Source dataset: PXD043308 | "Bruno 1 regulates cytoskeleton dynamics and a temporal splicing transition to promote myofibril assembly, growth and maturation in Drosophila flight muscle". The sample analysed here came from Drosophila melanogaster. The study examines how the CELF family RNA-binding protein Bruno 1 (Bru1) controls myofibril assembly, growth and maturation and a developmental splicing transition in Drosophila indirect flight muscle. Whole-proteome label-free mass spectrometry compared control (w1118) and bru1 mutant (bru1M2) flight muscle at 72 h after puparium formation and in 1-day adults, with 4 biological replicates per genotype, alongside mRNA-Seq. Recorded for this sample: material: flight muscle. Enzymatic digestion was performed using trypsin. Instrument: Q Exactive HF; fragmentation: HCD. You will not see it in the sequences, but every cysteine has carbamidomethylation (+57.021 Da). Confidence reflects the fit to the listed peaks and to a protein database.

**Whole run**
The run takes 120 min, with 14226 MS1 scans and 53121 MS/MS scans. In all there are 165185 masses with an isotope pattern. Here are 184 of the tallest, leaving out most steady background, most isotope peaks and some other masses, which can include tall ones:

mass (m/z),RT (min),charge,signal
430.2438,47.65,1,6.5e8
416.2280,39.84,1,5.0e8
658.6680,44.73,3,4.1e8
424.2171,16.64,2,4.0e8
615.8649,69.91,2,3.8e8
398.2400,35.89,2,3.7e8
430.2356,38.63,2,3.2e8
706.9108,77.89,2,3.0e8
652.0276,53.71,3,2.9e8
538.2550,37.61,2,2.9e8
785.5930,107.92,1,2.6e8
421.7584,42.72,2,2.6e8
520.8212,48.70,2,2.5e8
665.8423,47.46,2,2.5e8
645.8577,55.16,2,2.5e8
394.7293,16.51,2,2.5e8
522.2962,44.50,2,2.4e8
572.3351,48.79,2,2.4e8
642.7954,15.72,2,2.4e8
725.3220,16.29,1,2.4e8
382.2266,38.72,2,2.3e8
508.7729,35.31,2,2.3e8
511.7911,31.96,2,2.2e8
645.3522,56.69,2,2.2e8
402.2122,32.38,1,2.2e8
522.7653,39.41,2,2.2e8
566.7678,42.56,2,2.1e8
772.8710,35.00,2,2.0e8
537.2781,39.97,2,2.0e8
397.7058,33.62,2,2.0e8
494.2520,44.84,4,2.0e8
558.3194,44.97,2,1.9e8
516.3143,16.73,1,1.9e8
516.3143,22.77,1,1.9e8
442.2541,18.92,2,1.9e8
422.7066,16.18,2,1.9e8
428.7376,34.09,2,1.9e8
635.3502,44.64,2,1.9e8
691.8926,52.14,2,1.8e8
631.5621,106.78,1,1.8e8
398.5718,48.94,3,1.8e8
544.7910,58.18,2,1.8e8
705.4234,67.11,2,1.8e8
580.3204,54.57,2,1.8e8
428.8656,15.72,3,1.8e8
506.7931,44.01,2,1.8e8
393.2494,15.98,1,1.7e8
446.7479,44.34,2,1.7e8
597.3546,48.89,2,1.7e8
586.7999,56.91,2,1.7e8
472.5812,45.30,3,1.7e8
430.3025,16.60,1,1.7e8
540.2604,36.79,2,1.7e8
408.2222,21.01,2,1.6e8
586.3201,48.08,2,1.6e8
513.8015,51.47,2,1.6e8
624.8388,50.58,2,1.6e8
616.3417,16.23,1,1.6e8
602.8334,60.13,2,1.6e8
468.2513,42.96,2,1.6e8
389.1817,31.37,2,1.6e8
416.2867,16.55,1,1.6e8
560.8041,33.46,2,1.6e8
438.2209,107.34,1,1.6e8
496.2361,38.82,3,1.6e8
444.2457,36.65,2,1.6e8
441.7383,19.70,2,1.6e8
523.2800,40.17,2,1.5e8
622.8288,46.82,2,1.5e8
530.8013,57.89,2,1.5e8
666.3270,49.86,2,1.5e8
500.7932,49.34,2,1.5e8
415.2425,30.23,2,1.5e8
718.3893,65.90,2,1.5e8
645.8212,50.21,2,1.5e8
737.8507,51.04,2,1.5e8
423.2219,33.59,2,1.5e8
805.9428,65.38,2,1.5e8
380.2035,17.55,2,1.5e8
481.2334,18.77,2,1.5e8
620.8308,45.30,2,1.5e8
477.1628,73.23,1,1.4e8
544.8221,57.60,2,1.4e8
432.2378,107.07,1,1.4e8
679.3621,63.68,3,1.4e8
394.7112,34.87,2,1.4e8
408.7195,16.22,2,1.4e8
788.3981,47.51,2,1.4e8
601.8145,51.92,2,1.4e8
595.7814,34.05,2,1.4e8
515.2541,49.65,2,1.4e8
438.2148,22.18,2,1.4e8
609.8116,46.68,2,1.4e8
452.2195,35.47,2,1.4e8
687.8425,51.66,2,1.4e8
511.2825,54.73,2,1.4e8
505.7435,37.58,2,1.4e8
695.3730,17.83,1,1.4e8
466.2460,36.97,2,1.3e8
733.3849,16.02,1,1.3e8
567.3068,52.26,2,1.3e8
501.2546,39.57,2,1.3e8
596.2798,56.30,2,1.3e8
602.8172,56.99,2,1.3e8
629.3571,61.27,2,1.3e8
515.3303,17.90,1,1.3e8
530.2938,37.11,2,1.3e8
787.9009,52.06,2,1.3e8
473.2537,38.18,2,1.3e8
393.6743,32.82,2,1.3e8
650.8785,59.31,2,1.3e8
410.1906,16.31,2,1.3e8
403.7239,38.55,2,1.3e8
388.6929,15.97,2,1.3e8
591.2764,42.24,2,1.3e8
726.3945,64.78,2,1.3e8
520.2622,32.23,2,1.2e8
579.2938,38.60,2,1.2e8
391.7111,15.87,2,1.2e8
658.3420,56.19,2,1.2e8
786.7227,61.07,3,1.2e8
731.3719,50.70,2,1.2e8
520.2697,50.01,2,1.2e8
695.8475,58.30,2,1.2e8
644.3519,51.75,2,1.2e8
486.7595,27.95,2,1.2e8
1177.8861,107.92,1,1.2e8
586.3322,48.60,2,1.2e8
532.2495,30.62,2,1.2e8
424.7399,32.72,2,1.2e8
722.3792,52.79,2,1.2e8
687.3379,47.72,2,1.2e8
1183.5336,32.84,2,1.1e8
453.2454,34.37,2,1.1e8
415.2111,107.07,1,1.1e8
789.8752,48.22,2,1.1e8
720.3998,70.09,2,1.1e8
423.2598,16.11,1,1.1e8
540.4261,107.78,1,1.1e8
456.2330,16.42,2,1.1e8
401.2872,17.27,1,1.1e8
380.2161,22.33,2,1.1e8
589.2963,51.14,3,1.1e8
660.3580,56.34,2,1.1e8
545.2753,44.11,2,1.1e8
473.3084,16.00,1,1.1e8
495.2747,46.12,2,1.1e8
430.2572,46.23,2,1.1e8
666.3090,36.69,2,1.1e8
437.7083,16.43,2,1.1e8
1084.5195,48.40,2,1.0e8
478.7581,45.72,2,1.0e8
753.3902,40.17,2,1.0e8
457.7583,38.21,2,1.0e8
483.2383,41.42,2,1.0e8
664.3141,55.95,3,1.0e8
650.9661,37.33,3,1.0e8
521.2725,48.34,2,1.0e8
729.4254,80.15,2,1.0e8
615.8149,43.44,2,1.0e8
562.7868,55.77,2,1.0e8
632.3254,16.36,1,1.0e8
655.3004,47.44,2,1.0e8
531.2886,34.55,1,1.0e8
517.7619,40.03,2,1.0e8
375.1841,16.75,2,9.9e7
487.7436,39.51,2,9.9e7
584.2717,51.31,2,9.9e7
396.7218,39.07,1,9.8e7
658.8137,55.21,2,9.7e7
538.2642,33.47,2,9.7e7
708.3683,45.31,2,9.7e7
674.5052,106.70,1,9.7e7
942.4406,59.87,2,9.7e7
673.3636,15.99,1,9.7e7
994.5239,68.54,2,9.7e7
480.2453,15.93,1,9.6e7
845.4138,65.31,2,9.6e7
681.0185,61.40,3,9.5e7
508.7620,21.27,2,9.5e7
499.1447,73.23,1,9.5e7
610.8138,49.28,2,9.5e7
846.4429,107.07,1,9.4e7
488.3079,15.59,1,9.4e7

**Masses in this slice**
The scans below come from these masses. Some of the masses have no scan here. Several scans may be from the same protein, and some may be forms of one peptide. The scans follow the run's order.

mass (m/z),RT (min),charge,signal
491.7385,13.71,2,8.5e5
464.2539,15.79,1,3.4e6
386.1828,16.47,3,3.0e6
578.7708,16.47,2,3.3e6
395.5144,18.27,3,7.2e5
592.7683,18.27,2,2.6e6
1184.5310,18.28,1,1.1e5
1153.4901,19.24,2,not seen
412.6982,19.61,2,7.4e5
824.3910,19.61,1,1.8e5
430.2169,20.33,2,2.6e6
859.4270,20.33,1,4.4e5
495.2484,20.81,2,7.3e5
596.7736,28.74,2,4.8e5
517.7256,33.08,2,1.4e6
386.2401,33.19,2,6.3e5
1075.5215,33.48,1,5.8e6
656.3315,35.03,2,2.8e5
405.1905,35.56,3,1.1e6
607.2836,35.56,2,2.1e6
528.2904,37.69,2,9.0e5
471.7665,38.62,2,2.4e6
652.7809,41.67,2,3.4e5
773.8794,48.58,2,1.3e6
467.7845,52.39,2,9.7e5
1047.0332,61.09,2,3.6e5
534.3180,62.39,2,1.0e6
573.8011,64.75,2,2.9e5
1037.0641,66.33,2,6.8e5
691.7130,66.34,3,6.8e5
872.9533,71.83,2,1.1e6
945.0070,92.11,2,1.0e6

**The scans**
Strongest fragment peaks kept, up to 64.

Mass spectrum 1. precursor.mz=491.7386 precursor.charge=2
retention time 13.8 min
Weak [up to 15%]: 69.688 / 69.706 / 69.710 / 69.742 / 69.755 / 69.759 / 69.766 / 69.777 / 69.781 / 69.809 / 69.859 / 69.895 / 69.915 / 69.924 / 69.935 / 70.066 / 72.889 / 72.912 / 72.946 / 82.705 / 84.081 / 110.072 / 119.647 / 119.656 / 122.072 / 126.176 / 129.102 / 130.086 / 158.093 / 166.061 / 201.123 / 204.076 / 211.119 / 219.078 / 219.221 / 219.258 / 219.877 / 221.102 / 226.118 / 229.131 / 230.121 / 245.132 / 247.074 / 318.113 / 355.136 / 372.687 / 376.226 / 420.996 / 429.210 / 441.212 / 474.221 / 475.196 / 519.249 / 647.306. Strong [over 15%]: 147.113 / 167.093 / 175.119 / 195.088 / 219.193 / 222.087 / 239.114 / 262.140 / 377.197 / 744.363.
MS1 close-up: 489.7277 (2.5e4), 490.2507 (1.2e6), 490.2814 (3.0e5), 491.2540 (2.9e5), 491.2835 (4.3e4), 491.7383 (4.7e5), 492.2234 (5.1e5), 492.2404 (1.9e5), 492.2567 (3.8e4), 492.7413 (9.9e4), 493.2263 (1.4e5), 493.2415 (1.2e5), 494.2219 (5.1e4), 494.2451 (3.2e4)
Assignment: THPQQESR (prob. 99%)
From: RE46687p (Cpr65Ec, Q5U197)
Fragment annotation:
175.119: y(1) +R
519.249: y(4) +QES
647.306: y(5) +Q
744.363: y(6) +P
372.687: y(6)^2
441.212: y(7)^2 +H
239.114: b(2) +TH
158.093: y(1)-17
221.102: b(2)-18
211.119: a(2)
226.118: internal-PQ
70.066: imm P
110.072: imm H

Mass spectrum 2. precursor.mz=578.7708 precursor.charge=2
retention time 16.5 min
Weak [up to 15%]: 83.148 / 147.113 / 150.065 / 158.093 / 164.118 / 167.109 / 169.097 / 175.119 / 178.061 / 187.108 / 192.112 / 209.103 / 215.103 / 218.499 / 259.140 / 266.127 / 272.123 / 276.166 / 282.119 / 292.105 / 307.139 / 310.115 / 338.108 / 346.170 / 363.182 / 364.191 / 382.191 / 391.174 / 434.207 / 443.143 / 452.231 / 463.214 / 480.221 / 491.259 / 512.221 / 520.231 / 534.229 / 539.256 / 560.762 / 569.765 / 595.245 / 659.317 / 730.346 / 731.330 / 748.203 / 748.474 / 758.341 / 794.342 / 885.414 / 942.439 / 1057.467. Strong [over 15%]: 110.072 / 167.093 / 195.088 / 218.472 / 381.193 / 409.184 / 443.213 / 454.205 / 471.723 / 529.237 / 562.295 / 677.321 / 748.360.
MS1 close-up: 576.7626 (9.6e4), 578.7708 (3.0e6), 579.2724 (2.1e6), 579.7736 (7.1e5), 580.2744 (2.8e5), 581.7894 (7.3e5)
Assignment: VDGHADAQSTR (prob. 99%)
From: Terribly reduced optic lobes, isoform BD (trol, A0ACD4DAU3)
Fragment annotation:
175.119: y(1) +R
276.166: y(2) +T
491.259: y(4) +QS
562.295: y(5) +A
677.321: y(6) +D
748.360: y(7) +A
885.414: y(8) +H
443.213: y(8)^2
942.439: y(9) +G
471.723: y(9)^2
1057.467: y(10) +D
529.237: y(10)^2
215.103: b(2) +VD
272.123: b(3) +G
409.184: b(4) +H
480.221: b(5) +A
595.245: b(6) +D
794.342: b(8) +AQ
158.093: y(1)-17
259.140: y(2)-17
346.170: y(3)-17
659.317: y(6)-18
730.346: y(7)-18
731.330: y(7)-17
434.207: y(8)-18^2
463.214: y(9)-17^2
520.231: y(10)-18^2
391.174: b(4)-18
187.108: a(2)
569.765: precursor-18^2
167.093: internal-GH-28
195.088: internal-GH
209.103: internal-HA
266.127: internal-GHA
310.115: internal-DGH
110.072: imm H

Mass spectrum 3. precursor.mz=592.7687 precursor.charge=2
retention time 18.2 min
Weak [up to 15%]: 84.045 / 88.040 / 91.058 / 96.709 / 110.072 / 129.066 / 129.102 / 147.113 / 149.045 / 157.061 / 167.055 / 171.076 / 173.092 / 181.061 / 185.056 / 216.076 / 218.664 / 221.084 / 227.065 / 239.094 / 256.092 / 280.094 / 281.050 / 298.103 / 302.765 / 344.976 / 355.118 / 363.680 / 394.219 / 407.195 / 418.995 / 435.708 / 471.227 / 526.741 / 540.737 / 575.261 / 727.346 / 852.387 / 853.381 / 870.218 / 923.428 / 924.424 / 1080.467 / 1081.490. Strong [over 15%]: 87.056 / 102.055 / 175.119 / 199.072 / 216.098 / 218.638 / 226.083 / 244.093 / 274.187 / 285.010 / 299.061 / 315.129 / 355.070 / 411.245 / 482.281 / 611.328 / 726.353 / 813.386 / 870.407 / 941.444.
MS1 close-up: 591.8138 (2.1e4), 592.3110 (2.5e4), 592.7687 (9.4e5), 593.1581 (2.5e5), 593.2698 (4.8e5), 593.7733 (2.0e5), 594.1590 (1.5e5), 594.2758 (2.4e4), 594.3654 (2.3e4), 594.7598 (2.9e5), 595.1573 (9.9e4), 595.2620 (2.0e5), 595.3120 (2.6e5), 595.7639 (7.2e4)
Assignment: NEAGSDEAHVR (prob. 99%)
From: Terribly reduced optic lobes, isoform BD (trol, A0ACD4DAU3)
Fragment annotation:
175.119: y(1) +R
274.187: y(2) +V
411.245: y(3) +H
482.281: y(4) +A
611.328: y(5) +E
726.353: y(6) +D
363.680: y(6)^2
813.386: y(7) +S
407.195: y(7)^2
870.407: y(8) +G
435.708: y(8)^2
941.444: y(9) +A
471.227: y(9)^2
244.093: b(2) +NE
315.129: b(3) +A
394.219: y(3)-17
852.387: y(8)-18
853.381: y(8)-17
923.428: y(9)-18
924.424: y(9)-17
526.741: y(10)-18^2
226.083: b(2)-18
227.065: b(2)-17
298.103: b(3)-17
87.056: a(1)
216.098: a(2)
129.066: internal-AG
84.045: imm E-18
88.040: imm D
102.055: imm E
110.072: imm H

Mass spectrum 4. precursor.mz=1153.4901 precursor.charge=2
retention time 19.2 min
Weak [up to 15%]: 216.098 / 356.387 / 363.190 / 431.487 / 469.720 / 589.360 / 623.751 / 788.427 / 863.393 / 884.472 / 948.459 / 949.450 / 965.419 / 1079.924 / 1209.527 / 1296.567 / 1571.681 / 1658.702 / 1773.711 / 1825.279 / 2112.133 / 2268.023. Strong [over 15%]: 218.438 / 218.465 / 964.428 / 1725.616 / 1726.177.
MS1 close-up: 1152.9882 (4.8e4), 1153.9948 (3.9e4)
Assignment: TNTNTDSSSTSSSATGNTNNTDK isolated at M+1 (prob. 90%)
From: Brahma associated protein 155 kDa (mor, Q9VF03)
Fragment annotation:
363.190: y(3) +TDK
863.393: y(8)
964.428: y(9) +T
1209.527: y(12) +SSA
1296.567: y(13) +S
1571.681: y(16) +SST
1658.702: y(17) +S
1773.711: y(18) +D
216.098: b(2) +TN

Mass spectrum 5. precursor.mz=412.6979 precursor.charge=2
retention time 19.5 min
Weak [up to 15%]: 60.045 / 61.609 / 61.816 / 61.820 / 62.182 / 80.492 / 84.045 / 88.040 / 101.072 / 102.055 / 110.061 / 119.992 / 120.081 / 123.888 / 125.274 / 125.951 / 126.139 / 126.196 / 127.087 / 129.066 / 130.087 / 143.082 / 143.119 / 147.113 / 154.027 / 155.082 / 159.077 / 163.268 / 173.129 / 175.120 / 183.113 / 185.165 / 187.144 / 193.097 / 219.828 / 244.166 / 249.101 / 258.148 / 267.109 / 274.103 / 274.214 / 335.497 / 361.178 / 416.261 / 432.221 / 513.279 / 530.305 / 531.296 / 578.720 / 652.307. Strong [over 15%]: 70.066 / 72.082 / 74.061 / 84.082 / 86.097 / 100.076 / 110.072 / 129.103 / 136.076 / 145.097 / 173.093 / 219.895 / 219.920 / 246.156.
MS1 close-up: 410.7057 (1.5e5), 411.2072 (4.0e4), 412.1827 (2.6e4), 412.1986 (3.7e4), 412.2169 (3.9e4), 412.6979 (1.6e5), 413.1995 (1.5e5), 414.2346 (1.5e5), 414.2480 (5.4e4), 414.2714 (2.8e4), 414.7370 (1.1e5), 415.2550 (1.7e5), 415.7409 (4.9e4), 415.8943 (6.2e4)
Assignment: ATGYADAR (prob. 98%)
From: LP08340p (A9UNH0)
Fragment annotation:
175.120: y(1) +R
246.156: y(2) +A
432.221: y(4) +AD
652.307: y(6) +GY
173.093: b(2) +AT
155.082: b(2)-18
145.097: a(2)
74.061: imm T
88.040: imm D
136.076: imm Y

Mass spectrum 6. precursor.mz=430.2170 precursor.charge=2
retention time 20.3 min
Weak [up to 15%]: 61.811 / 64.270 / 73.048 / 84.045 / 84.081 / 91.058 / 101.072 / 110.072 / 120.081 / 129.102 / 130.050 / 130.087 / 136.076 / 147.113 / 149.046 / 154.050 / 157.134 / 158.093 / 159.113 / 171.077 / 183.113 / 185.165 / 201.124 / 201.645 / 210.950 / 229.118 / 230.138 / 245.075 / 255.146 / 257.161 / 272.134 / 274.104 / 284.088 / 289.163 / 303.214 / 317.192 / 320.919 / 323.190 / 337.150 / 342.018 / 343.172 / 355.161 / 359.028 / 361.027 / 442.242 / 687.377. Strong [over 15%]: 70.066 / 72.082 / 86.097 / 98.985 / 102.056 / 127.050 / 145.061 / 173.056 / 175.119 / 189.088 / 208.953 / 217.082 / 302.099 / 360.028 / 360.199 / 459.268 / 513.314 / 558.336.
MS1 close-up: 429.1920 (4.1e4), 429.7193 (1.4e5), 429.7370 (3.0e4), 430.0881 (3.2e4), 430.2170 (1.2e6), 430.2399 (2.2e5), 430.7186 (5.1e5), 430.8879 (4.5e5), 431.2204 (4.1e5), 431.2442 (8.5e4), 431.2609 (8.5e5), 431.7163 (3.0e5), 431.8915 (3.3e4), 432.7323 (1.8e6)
Assignment: GDEVVANR (prob. 99%)
From: Terribly reduced optic lobes, isoform BD (trol, A0ACD4DAU3)
Fragment annotation:
175.119: y(1) +R
289.163: y(2) +N
360.199: y(3) +A
459.268: y(4) +V
230.138: y(4)^2
558.336: y(5) +V
687.377: y(6) +E
173.056: b(2) +GD
302.099: b(3) +E
158.093: y(1)-17
272.134: y(2)-17
343.172: y(3)-17
442.242: y(4)-17
284.088: b(3)-18
145.061: a(2)
274.104: a(3)
72.082: imm V
84.045: imm E-18
102.056: imm E

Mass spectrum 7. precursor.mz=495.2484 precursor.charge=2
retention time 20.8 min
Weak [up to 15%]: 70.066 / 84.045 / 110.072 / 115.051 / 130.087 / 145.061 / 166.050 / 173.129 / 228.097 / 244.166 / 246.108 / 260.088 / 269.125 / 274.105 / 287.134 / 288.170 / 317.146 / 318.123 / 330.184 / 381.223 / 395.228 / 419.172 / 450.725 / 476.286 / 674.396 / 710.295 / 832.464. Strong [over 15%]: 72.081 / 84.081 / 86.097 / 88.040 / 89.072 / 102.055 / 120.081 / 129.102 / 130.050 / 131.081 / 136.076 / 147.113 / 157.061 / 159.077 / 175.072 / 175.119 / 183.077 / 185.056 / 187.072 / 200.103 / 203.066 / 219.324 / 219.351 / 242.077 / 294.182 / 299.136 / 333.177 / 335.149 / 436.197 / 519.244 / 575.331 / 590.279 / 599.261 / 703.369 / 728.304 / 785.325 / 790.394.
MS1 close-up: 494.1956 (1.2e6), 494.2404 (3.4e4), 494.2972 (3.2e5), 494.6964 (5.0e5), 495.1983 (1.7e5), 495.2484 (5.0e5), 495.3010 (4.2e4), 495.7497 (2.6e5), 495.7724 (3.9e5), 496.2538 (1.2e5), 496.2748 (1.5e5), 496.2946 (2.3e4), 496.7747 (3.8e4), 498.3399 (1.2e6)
Assignment: AQSLAGEGEK (prob. 99%)
From: LD23870p (RnpS1, Q9VHC0)
Fragment annotation:
147.113: y(1) +K
333.177: y(3) +GE
519.244: y(5) +GE
590.279: y(6) +A
703.369: y(7) +L
790.394: y(8) +S
200.103: b(2) +AQ
287.134: b(3) +S
129.102: y(1)-18
130.087: y(1)-17
450.725: y(9)-18^2
183.077: b(2)-17
269.125: b(3)-18
84.045: imm E-18
84.081: imm K-17
86.097: imm L/I
102.055: imm E
Probably co-isolated: DSGEYTCR [z=2] - y(1) 175.119, b(2) 203.066, b(3) 260.088, y(2) 335.149, y(3) 436.197, y(4) 599.261, y(5) 728.304, y(6) 785.325

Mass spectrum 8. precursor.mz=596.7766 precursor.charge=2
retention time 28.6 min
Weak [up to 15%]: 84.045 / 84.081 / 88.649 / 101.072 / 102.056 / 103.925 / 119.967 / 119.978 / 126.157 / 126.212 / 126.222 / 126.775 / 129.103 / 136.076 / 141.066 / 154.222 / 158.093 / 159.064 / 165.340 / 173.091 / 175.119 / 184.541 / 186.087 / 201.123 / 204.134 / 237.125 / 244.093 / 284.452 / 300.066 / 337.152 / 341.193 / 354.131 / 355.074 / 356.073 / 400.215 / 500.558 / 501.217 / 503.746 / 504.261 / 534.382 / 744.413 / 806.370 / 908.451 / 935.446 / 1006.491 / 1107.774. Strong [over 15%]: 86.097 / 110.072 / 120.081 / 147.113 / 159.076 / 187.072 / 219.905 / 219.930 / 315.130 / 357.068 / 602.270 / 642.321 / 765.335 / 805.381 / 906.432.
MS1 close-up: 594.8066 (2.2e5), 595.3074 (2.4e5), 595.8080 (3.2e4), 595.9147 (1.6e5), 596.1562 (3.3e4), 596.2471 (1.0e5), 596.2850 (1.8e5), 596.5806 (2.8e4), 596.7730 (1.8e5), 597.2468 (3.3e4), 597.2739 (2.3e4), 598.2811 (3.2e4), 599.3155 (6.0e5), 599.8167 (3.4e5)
Assignment: ADAGIYTCHGK (prob. 99%)
From: Terribly reduced optic lobes, isoform BD (trol, A0ACD4DAU3)
Fragment annotation:
147.113: y(1) +K
204.134: y(2) +G
341.193: y(3) +H
501.217: y(4) +C
602.270: y(5) +T
765.335: y(6) +Y
935.446: y(8) +GI
1006.491: y(9) +A
503.746: y(9)^2
187.072: b(2) +AD
315.130: b(4) +AG
129.103: y(1)-18
159.076: a(2)
244.093: internal-DAG
84.081: imm K-17
86.097: imm L/I
110.072: imm H
136.076: imm Y

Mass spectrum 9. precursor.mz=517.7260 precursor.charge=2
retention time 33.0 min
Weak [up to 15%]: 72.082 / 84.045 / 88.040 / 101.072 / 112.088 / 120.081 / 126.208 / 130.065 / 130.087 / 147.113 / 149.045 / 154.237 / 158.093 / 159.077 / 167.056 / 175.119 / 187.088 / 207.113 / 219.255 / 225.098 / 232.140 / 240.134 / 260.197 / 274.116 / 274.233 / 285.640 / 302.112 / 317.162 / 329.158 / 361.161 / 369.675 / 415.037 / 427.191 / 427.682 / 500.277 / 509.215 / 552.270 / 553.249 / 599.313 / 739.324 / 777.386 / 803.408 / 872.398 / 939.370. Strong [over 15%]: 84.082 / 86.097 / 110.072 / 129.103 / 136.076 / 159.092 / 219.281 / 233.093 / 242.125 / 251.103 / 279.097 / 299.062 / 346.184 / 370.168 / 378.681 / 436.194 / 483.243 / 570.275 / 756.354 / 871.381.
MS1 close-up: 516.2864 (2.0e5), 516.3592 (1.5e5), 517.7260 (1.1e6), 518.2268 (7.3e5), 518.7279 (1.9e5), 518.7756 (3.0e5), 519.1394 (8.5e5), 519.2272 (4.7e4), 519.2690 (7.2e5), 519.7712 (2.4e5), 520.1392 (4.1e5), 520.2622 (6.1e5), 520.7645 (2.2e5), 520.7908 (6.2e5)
Assignment: YDWSHNGR (prob. 99%)
From: Terribly reduced optic lobes, isoform BD (trol, A0ACD4DAU3)
Fragment annotation:
175.119: y(1) +R
232.140: y(2) +G
346.184: y(3) +N
483.243: y(4) +H
242.125: y(4)^2
570.275: y(5) +S
285.640: y(5)^2
756.354: y(6) +W
378.681: y(6)^2
871.381: y(7) +D
436.194: y(7)^2
279.097: b(2) +YD
158.093: y(1)-17
329.158: y(3)-17
552.270: y(5)-18
553.249: y(5)-17
739.324: y(6)-17
369.675: y(6)-18^2
370.168: y(6)-17^2
427.191: y(7)-18^2
427.682: y(7)-17^2
251.103: a(2)
509.215: precursor-17^2
225.098: internal-SH
274.116: internal-WS
302.112: internal-DW
88.040: imm D
110.072: imm H
112.088: imm R-17
136.076: imm Y
159.092: imm W

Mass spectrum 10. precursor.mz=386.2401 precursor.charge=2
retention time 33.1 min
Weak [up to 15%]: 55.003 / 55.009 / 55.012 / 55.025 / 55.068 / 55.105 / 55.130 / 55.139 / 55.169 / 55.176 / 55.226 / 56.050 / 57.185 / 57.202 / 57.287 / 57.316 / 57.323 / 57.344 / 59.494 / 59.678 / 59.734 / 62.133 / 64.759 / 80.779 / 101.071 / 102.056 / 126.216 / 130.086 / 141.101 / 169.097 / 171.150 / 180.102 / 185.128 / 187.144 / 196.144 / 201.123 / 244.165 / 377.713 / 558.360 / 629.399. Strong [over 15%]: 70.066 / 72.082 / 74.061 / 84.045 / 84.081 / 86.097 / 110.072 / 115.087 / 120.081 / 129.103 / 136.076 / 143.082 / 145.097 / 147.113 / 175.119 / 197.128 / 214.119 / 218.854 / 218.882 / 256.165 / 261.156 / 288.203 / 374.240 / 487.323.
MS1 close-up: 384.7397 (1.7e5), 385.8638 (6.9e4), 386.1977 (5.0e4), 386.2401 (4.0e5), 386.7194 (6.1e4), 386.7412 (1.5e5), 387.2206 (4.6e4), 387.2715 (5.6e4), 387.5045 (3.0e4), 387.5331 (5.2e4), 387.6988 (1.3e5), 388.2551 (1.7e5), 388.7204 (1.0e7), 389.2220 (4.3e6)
Assignment: AAAALLNK (prob. 99%)
From: LP08340p (A9UNH0)
Fragment annotation:
147.113: y(1) +K
261.156: y(2) +N
374.240: y(3) +L
487.323: y(4) +L
244.165: y(4)^2
558.360: y(5) +A
629.399: y(6) +A
143.082: b(2) +AA
214.119: b(3) +A
129.103: y(1)-18
130.086: y(1)-17
115.087: a(2)
256.165: internal-AAL
84.081: imm K-17
86.097: imm L/I

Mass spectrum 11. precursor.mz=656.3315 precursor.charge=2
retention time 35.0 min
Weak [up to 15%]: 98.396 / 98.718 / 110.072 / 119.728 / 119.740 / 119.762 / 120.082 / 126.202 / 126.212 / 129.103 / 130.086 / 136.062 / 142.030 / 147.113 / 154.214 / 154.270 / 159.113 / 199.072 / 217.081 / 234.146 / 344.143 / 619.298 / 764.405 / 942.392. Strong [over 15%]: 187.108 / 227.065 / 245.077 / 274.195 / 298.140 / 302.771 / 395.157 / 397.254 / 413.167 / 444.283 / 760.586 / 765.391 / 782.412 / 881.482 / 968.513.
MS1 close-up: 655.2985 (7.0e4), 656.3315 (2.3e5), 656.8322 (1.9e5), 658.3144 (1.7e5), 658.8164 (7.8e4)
Assignment: EDVSVQQEHLK (prob. 99%)
From: LP04345p (Dtg, Q960I9)
Fragment annotation:
147.113: y(1) +K
397.254: y(3) +HL
782.412: y(6) +QQE
881.482: y(7) +V
968.513: y(8) +S
245.077: b(2) +ED
344.143: b(3) +V
129.103: y(1)-18
130.086: y(1)-17
764.405: y(6)-18
765.391: y(6)-17
227.065: b(2)-18
413.167: b(4)-18
217.081: a(2)
159.113: internal-VS-28
187.108: internal-VS
110.072: imm H

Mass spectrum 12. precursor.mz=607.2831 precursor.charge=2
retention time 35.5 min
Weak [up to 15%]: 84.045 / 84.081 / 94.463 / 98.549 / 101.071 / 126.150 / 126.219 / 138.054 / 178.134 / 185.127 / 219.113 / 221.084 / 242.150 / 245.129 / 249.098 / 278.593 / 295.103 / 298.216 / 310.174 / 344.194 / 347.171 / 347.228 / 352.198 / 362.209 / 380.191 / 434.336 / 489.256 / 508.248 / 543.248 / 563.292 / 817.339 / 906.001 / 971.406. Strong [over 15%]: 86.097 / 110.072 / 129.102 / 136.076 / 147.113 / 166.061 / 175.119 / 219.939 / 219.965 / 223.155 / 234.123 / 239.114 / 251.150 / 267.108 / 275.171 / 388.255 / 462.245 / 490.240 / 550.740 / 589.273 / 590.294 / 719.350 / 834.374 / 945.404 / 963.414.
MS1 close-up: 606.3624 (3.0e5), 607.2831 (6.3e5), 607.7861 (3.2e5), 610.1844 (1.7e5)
Assignment: LHEDEQWTR (prob. 99%)
From: Terribly reduced optic lobes, isoform BD (trol, A0ACD4DAU3)
Fragment annotation:
175.119: y(1) +R
462.245: y(3) +WT
719.350: y(5) +EQ
834.374: y(6) +D
963.414: y(7) +E
550.740: y(8)^2 +H
251.150: b(2) +LH
380.191: b(3) +E
817.339: y(6)-17
945.404: y(7)-18
223.155: a(2)
352.198: a(3)
239.114: internal-HE-28
249.098: internal-HE-18
267.108: internal-HE
84.045: imm E-18
86.097: imm L/I
101.071: imm Q
110.072: imm H

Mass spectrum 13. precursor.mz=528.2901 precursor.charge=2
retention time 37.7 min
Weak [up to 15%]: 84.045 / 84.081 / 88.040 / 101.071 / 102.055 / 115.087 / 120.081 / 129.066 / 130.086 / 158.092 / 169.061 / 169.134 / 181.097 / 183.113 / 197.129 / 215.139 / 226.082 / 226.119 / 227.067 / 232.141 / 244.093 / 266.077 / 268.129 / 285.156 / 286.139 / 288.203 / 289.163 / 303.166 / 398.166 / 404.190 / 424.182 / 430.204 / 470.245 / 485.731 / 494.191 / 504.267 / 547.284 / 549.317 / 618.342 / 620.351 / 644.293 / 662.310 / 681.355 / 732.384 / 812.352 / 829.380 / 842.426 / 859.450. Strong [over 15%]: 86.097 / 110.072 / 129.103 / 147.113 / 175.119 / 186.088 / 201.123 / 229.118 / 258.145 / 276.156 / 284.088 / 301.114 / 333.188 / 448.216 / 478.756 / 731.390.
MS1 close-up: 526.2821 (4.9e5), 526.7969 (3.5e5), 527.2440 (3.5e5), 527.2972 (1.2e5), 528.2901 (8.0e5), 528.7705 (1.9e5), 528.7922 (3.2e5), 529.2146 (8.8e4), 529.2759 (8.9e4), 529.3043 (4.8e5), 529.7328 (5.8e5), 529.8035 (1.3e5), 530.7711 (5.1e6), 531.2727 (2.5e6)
Assignment: VPQGAVLDEK (prob. 99%)
From: DDRGK domain-containing protein 1 (Ddrgk1, Q9VDD1)
Fragment annotation:
147.113: y(1) +K
276.156: y(2) +E
504.267: y(4) +LD
731.390: y(7) +GAV
859.450: y(8) +Q
478.756: y(9)^2 +P
197.129: b(2) +VP
129.103: y(1)-18
130.086: y(1)-17
258.145: y(2)-18
842.426: y(8)-17
470.245: y(9)-17^2
169.134: a(2)
84.045: imm E-18
84.081: imm K-17
86.097: imm L/I
88.040: imm D
101.071: imm Q
102.055: imm E

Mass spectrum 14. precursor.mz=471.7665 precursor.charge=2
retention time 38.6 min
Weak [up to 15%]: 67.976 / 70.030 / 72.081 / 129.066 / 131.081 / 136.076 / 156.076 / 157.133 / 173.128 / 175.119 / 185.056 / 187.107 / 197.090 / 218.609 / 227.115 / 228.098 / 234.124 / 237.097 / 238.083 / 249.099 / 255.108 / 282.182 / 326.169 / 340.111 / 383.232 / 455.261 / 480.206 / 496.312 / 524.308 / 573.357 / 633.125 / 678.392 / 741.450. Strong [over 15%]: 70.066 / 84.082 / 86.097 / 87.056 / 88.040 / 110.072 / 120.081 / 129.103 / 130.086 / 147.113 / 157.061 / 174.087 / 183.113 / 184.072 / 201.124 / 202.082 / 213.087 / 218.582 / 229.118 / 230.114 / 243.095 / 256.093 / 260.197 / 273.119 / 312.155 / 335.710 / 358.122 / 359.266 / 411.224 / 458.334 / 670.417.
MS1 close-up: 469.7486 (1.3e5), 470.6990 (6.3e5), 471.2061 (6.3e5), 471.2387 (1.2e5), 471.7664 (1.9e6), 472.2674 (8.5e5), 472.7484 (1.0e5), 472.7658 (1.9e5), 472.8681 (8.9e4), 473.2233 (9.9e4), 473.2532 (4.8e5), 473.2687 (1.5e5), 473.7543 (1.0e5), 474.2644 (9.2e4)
Assignment: NSAPDVVIK (prob. 99%)
From: Terribly reduced optic lobes, isoform BD (trol, A0ACD4DAU3)
Fragment annotation:
147.113: y(1) +K
260.197: y(2) +I
359.266: y(3) +V
458.334: y(4) +V
573.357: y(5) +D
670.417: y(6) +P
335.710: y(6)^2
741.450: y(7) +A
202.082: b(2) +NS
273.119: b(3) +A
129.103: y(1)-18
130.086: y(1)-17
184.072: b(2)-18
185.056: b(2)-17
255.108: b(3)-18
256.093: b(3)-17
87.056: a(1)
174.087: a(2)
213.087: internal-PD
312.155: internal-PDV
411.224: internal-PDVV
524.308: internal-PDVVI
70.066: imm P
72.081: imm V
84.082: imm K-17
86.097: imm L/I
88.040: imm D

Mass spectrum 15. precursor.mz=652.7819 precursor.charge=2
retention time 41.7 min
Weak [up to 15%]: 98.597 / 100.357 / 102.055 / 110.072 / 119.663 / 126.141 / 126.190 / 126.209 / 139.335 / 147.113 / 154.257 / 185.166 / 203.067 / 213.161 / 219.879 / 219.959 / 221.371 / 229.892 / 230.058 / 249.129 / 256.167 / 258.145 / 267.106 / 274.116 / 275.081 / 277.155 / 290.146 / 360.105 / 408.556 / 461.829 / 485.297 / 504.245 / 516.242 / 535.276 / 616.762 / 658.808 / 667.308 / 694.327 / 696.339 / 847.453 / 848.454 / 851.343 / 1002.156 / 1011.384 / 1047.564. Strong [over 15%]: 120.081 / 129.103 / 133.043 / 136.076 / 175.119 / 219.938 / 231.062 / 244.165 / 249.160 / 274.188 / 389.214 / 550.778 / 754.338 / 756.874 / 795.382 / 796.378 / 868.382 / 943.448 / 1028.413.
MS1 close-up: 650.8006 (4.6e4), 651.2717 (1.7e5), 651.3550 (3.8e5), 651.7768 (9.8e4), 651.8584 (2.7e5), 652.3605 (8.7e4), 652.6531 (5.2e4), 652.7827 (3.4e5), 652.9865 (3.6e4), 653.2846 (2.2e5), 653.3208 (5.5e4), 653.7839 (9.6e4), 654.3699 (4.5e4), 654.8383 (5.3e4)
Assignment: YICNSYDVDR (prob. 99%)
From: Terribly reduced optic lobes, isoform BD (trol, A0ACD4DAU3)
Fragment annotation:
175.119: y(1) +R
290.146: y(2) +D
389.214: y(3) +V
504.245: y(4) +D
667.308: y(5) +Y
754.338: y(6) +S
868.382: y(7) +N
1028.413: y(8) +C
277.155: b(2) +YI
1011.384: y(8)-17
249.160: a(2)
275.081: internal-CN
133.043: imm C(cam)
136.076: imm Y

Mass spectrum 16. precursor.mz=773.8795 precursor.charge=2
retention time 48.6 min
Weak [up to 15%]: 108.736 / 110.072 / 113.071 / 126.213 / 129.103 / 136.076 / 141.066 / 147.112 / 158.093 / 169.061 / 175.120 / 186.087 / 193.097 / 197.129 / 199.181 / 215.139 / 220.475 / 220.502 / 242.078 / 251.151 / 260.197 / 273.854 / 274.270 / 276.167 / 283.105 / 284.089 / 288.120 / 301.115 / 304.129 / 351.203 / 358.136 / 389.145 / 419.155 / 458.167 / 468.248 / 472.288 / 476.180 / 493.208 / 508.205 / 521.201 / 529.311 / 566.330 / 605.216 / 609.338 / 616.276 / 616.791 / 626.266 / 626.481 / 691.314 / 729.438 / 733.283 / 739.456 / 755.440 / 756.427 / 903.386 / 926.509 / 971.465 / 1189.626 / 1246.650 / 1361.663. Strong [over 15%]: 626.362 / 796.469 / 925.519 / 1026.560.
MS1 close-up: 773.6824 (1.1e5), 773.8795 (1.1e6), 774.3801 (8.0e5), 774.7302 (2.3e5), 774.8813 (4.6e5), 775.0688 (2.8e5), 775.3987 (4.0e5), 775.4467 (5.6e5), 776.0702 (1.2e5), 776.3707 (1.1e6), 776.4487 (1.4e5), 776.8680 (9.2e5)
Assignment: NADGYTEGIPGPVTR (prob. 99%)
From: Uncharacterized protein, isoform F (CG12634, M9NF03)
Fragment annotation:
175.120: y(1) +R
276.167: y(2) +T
472.288: y(4) +PV
529.311: y(5) +G
626.362: y(6) +P
739.456: y(7) +I
796.469: y(8) +G
925.519: y(9) +E
1026.560: y(10) +T
1189.626: y(11) +Y
1246.650: y(12) +G
1361.663: y(13) +D
186.087: b(2) +NA
301.115: b(3) +D
358.136: b(4) +G
521.201: b(5) +Y
609.338: y(6)-17
169.061: b(2)-17
283.105: b(3)-18
284.089: b(3)-17
605.216: b(6)-17
733.283: b(7)-18
903.386: b(9)-18
158.093: a(2)
493.208: a(5)
197.129: internal-PV
288.120: internal-TEG
351.203: internal-PGPV
136.076: imm Y

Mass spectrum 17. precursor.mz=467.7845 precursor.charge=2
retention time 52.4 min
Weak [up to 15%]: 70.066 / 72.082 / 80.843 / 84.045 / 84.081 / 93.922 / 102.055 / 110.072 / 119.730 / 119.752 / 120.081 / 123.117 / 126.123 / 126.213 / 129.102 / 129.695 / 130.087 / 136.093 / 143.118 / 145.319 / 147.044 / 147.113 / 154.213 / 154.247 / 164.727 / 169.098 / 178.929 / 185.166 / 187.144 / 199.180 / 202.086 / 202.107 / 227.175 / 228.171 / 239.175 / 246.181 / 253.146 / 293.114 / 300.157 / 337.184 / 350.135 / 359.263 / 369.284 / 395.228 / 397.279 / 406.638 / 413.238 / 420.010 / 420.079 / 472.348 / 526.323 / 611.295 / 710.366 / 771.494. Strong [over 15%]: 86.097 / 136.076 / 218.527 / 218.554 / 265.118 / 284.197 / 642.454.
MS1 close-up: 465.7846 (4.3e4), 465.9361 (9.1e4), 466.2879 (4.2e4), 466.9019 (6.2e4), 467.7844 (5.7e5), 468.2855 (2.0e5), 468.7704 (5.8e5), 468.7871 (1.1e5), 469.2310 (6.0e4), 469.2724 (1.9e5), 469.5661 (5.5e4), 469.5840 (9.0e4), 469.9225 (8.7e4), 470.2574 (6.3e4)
Assignment: YEGIILVK (prob. 99%)
From: LP08340p (A9UNH0)
Fragment annotation:
147.113: y(1) +K
246.181: y(2) +V
359.263: y(3) +L
472.348: y(4) +I
642.454: y(6) +GI
771.494: y(7) +E
293.114: b(2) +YE
350.135: b(3) +G
129.102: y(1)-18
130.087: y(1)-17
228.171: y(2)-18
265.118: a(2)
199.180: internal-II-28
227.175: internal-II
284.197: internal-GII
300.157: internal-EGI
397.279: internal-GIIL
413.238: internal-EGII
72.082: imm V
84.045: imm E-18
84.081: imm K-17
86.097: imm L/I
102.055: imm E
136.076: imm Y

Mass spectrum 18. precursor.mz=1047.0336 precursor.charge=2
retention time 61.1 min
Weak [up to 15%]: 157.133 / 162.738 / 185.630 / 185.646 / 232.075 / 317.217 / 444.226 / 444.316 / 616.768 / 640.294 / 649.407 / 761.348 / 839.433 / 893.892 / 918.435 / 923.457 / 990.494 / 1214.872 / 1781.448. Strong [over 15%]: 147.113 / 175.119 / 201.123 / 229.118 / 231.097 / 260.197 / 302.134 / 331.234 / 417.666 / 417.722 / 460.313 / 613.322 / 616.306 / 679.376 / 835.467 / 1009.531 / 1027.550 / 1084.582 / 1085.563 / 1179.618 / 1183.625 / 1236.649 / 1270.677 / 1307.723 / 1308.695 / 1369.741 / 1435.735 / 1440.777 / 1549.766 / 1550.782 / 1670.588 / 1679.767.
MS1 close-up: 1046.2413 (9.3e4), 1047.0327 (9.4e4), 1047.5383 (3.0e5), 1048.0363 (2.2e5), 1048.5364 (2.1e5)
Assignment: TEALENGAAGGLSSGVSQFGLK (prob. 99%)
From: Brahma associated protein 155 kDa (mor, Q9VF03)
Fragment annotation:
147.113: y(1) +K
260.197: y(2) +L
317.217: y(3) +G
679.376: y(6) +SQF
835.467: y(8) +GV
1009.531: y(10) +SS
1179.618: y(12) +GL
1236.649: y(13) +G
1435.735: y(16) +GAA
231.097: b(2) +TE
302.134: b(3) +A
923.457: y(20)-17^2
640.294: b(6)-18

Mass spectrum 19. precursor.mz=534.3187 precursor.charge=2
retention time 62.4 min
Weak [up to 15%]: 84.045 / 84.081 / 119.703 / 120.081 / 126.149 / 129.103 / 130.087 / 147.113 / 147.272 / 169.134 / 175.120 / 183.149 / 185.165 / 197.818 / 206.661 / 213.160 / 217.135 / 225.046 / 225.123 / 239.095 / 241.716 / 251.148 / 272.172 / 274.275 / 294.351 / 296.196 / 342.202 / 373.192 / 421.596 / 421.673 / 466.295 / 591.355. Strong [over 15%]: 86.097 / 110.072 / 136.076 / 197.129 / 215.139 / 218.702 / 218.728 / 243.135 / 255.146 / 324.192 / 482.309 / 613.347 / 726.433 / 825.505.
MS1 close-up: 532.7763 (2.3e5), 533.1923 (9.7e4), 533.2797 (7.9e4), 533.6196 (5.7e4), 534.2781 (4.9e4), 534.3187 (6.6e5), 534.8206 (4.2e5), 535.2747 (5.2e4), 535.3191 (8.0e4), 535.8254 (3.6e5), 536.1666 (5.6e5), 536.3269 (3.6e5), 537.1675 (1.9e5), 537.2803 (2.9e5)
Assignment: ELVLMPLPR (prob. 99%)
From: Terribly reduced optic lobes, isoform BD (trol, A0ACD4DAU3)
Fragment annotation:
175.120: y(1) +R
272.172: y(2) +P
482.309: y(4) +PL
613.347: y(5) +M
726.433: y(6) +L
825.505: y(7) +V
243.135: b(2) +EL
342.202: b(3) +V
255.146: y(2)-17
225.123: b(2)-18
324.192: b(3)-18
215.139: a(2)
185.165: internal-LV-28
213.160: internal-LV
84.045: imm E-18
86.097: imm L/I

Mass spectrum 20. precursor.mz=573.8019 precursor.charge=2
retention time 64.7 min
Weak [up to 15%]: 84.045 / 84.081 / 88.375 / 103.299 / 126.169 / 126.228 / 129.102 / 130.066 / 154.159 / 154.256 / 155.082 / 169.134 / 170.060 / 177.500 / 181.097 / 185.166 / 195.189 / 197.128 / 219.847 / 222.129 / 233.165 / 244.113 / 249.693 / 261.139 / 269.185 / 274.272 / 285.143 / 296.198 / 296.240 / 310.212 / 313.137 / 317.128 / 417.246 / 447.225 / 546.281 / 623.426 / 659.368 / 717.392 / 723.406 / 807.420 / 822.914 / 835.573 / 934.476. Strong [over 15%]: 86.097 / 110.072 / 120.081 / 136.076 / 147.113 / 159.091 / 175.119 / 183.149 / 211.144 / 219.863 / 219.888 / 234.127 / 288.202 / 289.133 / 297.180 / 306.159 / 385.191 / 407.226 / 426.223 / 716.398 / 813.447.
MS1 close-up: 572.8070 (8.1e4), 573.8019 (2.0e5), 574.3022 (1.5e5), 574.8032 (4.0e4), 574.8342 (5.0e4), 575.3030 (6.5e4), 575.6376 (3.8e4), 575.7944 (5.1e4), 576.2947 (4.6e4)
Assignment: WFPGIEELR (prob. 99%)
From: LD05679p (Lipt1, Q8SX78)
Fragment annotation:
175.119: y(1) +R
288.202: y(2) +L
417.246: y(3) +E
546.281: y(4) +E
659.368: y(5) +I
716.398: y(6) +G
813.447: y(7) +P
407.226: y(7)^2
306.159: a(2)
155.082: internal-PG
84.045: imm E-18
86.097: imm L/I
120.081: imm F
159.091: imm W

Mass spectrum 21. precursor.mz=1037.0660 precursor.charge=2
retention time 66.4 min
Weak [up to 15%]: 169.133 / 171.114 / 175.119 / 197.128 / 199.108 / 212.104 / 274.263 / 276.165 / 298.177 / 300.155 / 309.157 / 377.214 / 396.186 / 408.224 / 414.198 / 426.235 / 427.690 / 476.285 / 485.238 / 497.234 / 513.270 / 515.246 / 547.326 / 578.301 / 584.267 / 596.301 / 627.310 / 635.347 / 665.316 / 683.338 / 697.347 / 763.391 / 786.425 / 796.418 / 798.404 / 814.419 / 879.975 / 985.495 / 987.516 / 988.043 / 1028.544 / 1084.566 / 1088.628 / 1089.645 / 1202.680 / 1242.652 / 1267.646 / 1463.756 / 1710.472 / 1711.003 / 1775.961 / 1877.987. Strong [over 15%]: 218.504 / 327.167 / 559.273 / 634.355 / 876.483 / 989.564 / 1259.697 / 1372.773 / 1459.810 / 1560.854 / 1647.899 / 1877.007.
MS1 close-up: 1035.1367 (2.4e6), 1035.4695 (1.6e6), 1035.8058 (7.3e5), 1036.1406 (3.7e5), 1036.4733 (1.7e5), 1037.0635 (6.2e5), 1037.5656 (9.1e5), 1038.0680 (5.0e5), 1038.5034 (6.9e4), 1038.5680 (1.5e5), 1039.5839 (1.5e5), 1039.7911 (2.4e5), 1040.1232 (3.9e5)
Assignment: VPTQSTSIGNVILESAVTTR (prob. 99%)
From: Terribly reduced optic lobes, isoform BD (trol, A0ACD4DAU3)
Fragment annotation:
175.119: y(1) +R
276.165: y(2) +T
377.214: y(3) +T
476.285: y(4) +V
547.326: y(5) +A
634.355: y(6) +S
763.391: y(7) +E
876.483: y(8) +L
989.564: y(9) +I
1088.628: y(10) +V
1202.680: y(11) +N
1259.697: y(12) +G
1372.773: y(13) +I
1459.810: y(14) +S
1560.854: y(15) +T
1647.899: y(16) +S
1775.961: y(17) +Q
1877.007: y(18) +T
987.516: y(19)^2 +P
197.128: b(2) +VP
298.177: b(3) +T
426.235: b(4) +Q
513.270: b(5) +S
814.419: b(8) +TSI
985.495: b(10) +GN
1084.566: b(11) +V
1242.652: y(12)-17
879.975: y(17)-17^2
408.224: b(4)-18
596.301: b(6)-18
683.338: b(7)-18
796.418: b(8)-18
169.133: a(2)
1028.544: precursor-17^2
171.114: internal-IG
199.108: internal-PT
309.157: internal-PTQ-18
327.167: internal-PTQ
414.198: internal-PTQS
515.246: internal-PTQST

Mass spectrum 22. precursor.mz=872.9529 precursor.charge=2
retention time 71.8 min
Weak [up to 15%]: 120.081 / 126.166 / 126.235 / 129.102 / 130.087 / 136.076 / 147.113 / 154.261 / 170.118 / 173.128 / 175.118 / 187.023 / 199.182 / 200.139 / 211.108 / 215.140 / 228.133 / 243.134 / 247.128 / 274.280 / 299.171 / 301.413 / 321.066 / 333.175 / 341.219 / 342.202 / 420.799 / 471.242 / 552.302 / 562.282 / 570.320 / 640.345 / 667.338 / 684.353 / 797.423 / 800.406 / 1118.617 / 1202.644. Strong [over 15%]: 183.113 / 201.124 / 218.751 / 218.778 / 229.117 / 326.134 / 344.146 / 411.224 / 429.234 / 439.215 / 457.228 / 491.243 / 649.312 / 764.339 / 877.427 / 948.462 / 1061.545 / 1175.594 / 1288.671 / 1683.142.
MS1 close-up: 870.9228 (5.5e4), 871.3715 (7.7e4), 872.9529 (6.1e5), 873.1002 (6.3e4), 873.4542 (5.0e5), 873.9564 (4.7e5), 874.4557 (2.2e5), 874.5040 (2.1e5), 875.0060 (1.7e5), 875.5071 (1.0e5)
Assignment: EVDLINIALDSAGTADK (prob. 99%)
From: Terribly reduced optic lobes, isoform BD (trol, A0ACD4DAU3)
Fragment annotation:
147.113: y(1) +K
333.175: y(3) +AD
491.243: y(5) +GT
562.282: y(6) +A
649.312: y(7) +S
764.339: y(8) +D
877.427: y(9) +L
439.215: y(9)^2
948.462: y(10) +A
1061.545: y(11) +I
1175.594: y(12) +N
1288.671: y(13) +I
229.117: b(2) +EV
344.146: b(3) +D
457.228: b(4) +L
570.320: b(5) +I
684.353: b(6) +N
129.102: y(1)-18
130.087: y(1)-17
211.108: b(2)-18
326.134: b(3)-18
552.302: b(5)-18
667.338: b(6)-17
201.124: a(2)
429.234: a(4)
200.139: internal-IN-28
228.133: internal-IN
299.171: internal-NIA
341.219: internal-LIN
342.202: internal-DLI

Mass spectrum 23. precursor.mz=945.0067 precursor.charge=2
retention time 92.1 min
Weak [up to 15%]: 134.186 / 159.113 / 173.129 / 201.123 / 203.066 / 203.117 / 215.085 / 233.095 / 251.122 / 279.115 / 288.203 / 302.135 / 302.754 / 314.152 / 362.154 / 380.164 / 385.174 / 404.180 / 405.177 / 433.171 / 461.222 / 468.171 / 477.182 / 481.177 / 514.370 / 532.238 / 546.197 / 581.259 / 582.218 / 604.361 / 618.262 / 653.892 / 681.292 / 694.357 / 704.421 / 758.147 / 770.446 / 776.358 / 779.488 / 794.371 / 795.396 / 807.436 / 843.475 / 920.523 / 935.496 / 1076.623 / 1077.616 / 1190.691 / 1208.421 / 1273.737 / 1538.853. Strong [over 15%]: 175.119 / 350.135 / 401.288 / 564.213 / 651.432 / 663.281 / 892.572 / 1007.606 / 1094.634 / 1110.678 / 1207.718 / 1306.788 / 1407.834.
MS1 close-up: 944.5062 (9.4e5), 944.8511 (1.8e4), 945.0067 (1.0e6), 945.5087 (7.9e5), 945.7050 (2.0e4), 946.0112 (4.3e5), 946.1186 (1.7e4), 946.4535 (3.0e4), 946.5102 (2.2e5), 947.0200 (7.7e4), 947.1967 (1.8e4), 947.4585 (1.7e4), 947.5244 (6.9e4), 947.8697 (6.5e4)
Assignment: SDFMTVLSDLQHILIR isolated at M+1 (prob. 99%)
From: Terribly reduced optic lobes, isoform BD (trol, A0ACD4DAU3)
Fragment annotation:
175.119: y(1) +R
288.203: y(2) +I
401.288: y(3) +L
514.370: y(4) +I
651.432: y(5) +H
779.488: y(6) +Q
892.572: y(7) +L
1007.606: y(8) +D
1094.634: y(9) +S
1207.718: y(10) +L
604.361: y(10)^2
1306.788: y(11) +V
653.892: y(11)^2
1407.834: y(12) +T
704.421: y(12)^2
843.475: y(14)^2 +FM
203.066: b(2) +SD
350.135: b(3) +F
481.177: b(4) +M
582.218: b(5) +T
681.292: b(6) +V
794.371: b(7) +L
1076.623: y(9)-18
1077.616: y(9)-17
1190.691: y(10)-17
564.213: b(5)-18
663.281: b(6)-18
776.358: b(7)-18
935.496: precursor-18^2
173.129: internal-TV-28
201.123: internal-TV
215.085: internal-MT-18
233.095: internal-MT
251.122: internal-FM-28
279.115: internal-FM
362.154: internal-FMT-18
380.164: internal-FMT

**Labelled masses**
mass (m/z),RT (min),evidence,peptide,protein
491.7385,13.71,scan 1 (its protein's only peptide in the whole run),THPQQESR,Cpr65Ec (rests on one peptide)
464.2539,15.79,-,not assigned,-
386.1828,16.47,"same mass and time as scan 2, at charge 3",VDGHADAQSTR,trol
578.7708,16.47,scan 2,VDGHADAQSTR,trol
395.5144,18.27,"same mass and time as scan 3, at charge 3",NEAGSDEAHVR,trol
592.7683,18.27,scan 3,NEAGSDEAHVR,trol
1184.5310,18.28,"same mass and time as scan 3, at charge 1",NEAGSDEAHVR,trol
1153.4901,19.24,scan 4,TNTNTDSSSTSSSATGNTNNTDK isolated at M+1,mor
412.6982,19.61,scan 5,ATGYADAR,LP08340p (A9UNH0)
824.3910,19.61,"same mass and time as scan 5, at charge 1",ATGYADAR,LP08340p (A9UNH0)
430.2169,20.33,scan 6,GDEVVANR,trol
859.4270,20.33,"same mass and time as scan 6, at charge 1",GDEVVANR,trol
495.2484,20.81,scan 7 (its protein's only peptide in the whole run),AQSLAGEGEK,RnpS1 (rests on one peptide)
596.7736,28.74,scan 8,ADAGIYTCHGK,trol
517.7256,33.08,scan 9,YDWSHNGR,trol
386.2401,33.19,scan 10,AAAALLNK,LP08340p (A9UNH0)
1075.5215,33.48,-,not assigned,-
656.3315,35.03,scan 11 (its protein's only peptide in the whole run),EDVSVQQEHLK,Dtg (rests on one peptide)
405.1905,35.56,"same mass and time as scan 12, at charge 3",LHEDEQWTR,trol
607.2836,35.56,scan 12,LHEDEQWTR,trol
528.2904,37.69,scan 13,VPQGAVLDEK,Ddrgk1
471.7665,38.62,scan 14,NSAPDVVIK,trol
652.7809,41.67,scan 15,YICNSYDVDR,trol
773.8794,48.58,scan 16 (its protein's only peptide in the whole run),NADGYTEGIPGPVTR,"Uncharacterized protein, isoform F (M9NF03) (rests on one peptide)"
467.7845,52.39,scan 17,YEGIILVK,LP08340p (A9UNH0)
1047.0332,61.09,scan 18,TEALENGAAGGLSSGVSQFGLK,mor
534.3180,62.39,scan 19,ELVLMPLPR,trol
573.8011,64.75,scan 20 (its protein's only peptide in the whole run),WFPGIEELR,Lipt1 (rests on one peptide)
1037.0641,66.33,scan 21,VPTQSTSIGNVILESAVTTR,trol
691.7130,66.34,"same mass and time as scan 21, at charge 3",VPTQSTSIGNVILESAVTTR,trol
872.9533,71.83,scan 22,EVDLINIALDSAGTADK,trol
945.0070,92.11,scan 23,SDFMTVLSDLQHILIR isolated at M+1,trol

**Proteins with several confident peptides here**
- Scans 2, 3, 6, 8, 9, 12, 14, 15, 19, 21, 22 and 23: 12 peptides of Terribly reduced optic lobes, isoform BD (trol, A0ACD4DAU3). These scans cover residues 1853-1869, 2149-2157, 2192-2199, 2529-2537, 2549-2564, 2569-2588, 2826-2836, 2917-2924, 3229-3250, 3365-3373 and 3534-3543 of its 4489 residues.
- Scans 4 and 18: 2 peptides of Brahma associated protein 155 kDa (mor, Q9VF03). These scans cover residues 611-632 and 842-864 of its 1209 residues.
- Scans 5, 10 and 17: 3 peptides of LP08340p (A9UNH0). These scans cover residues 120-127, 438-445 and 492-499 of its 642 residues.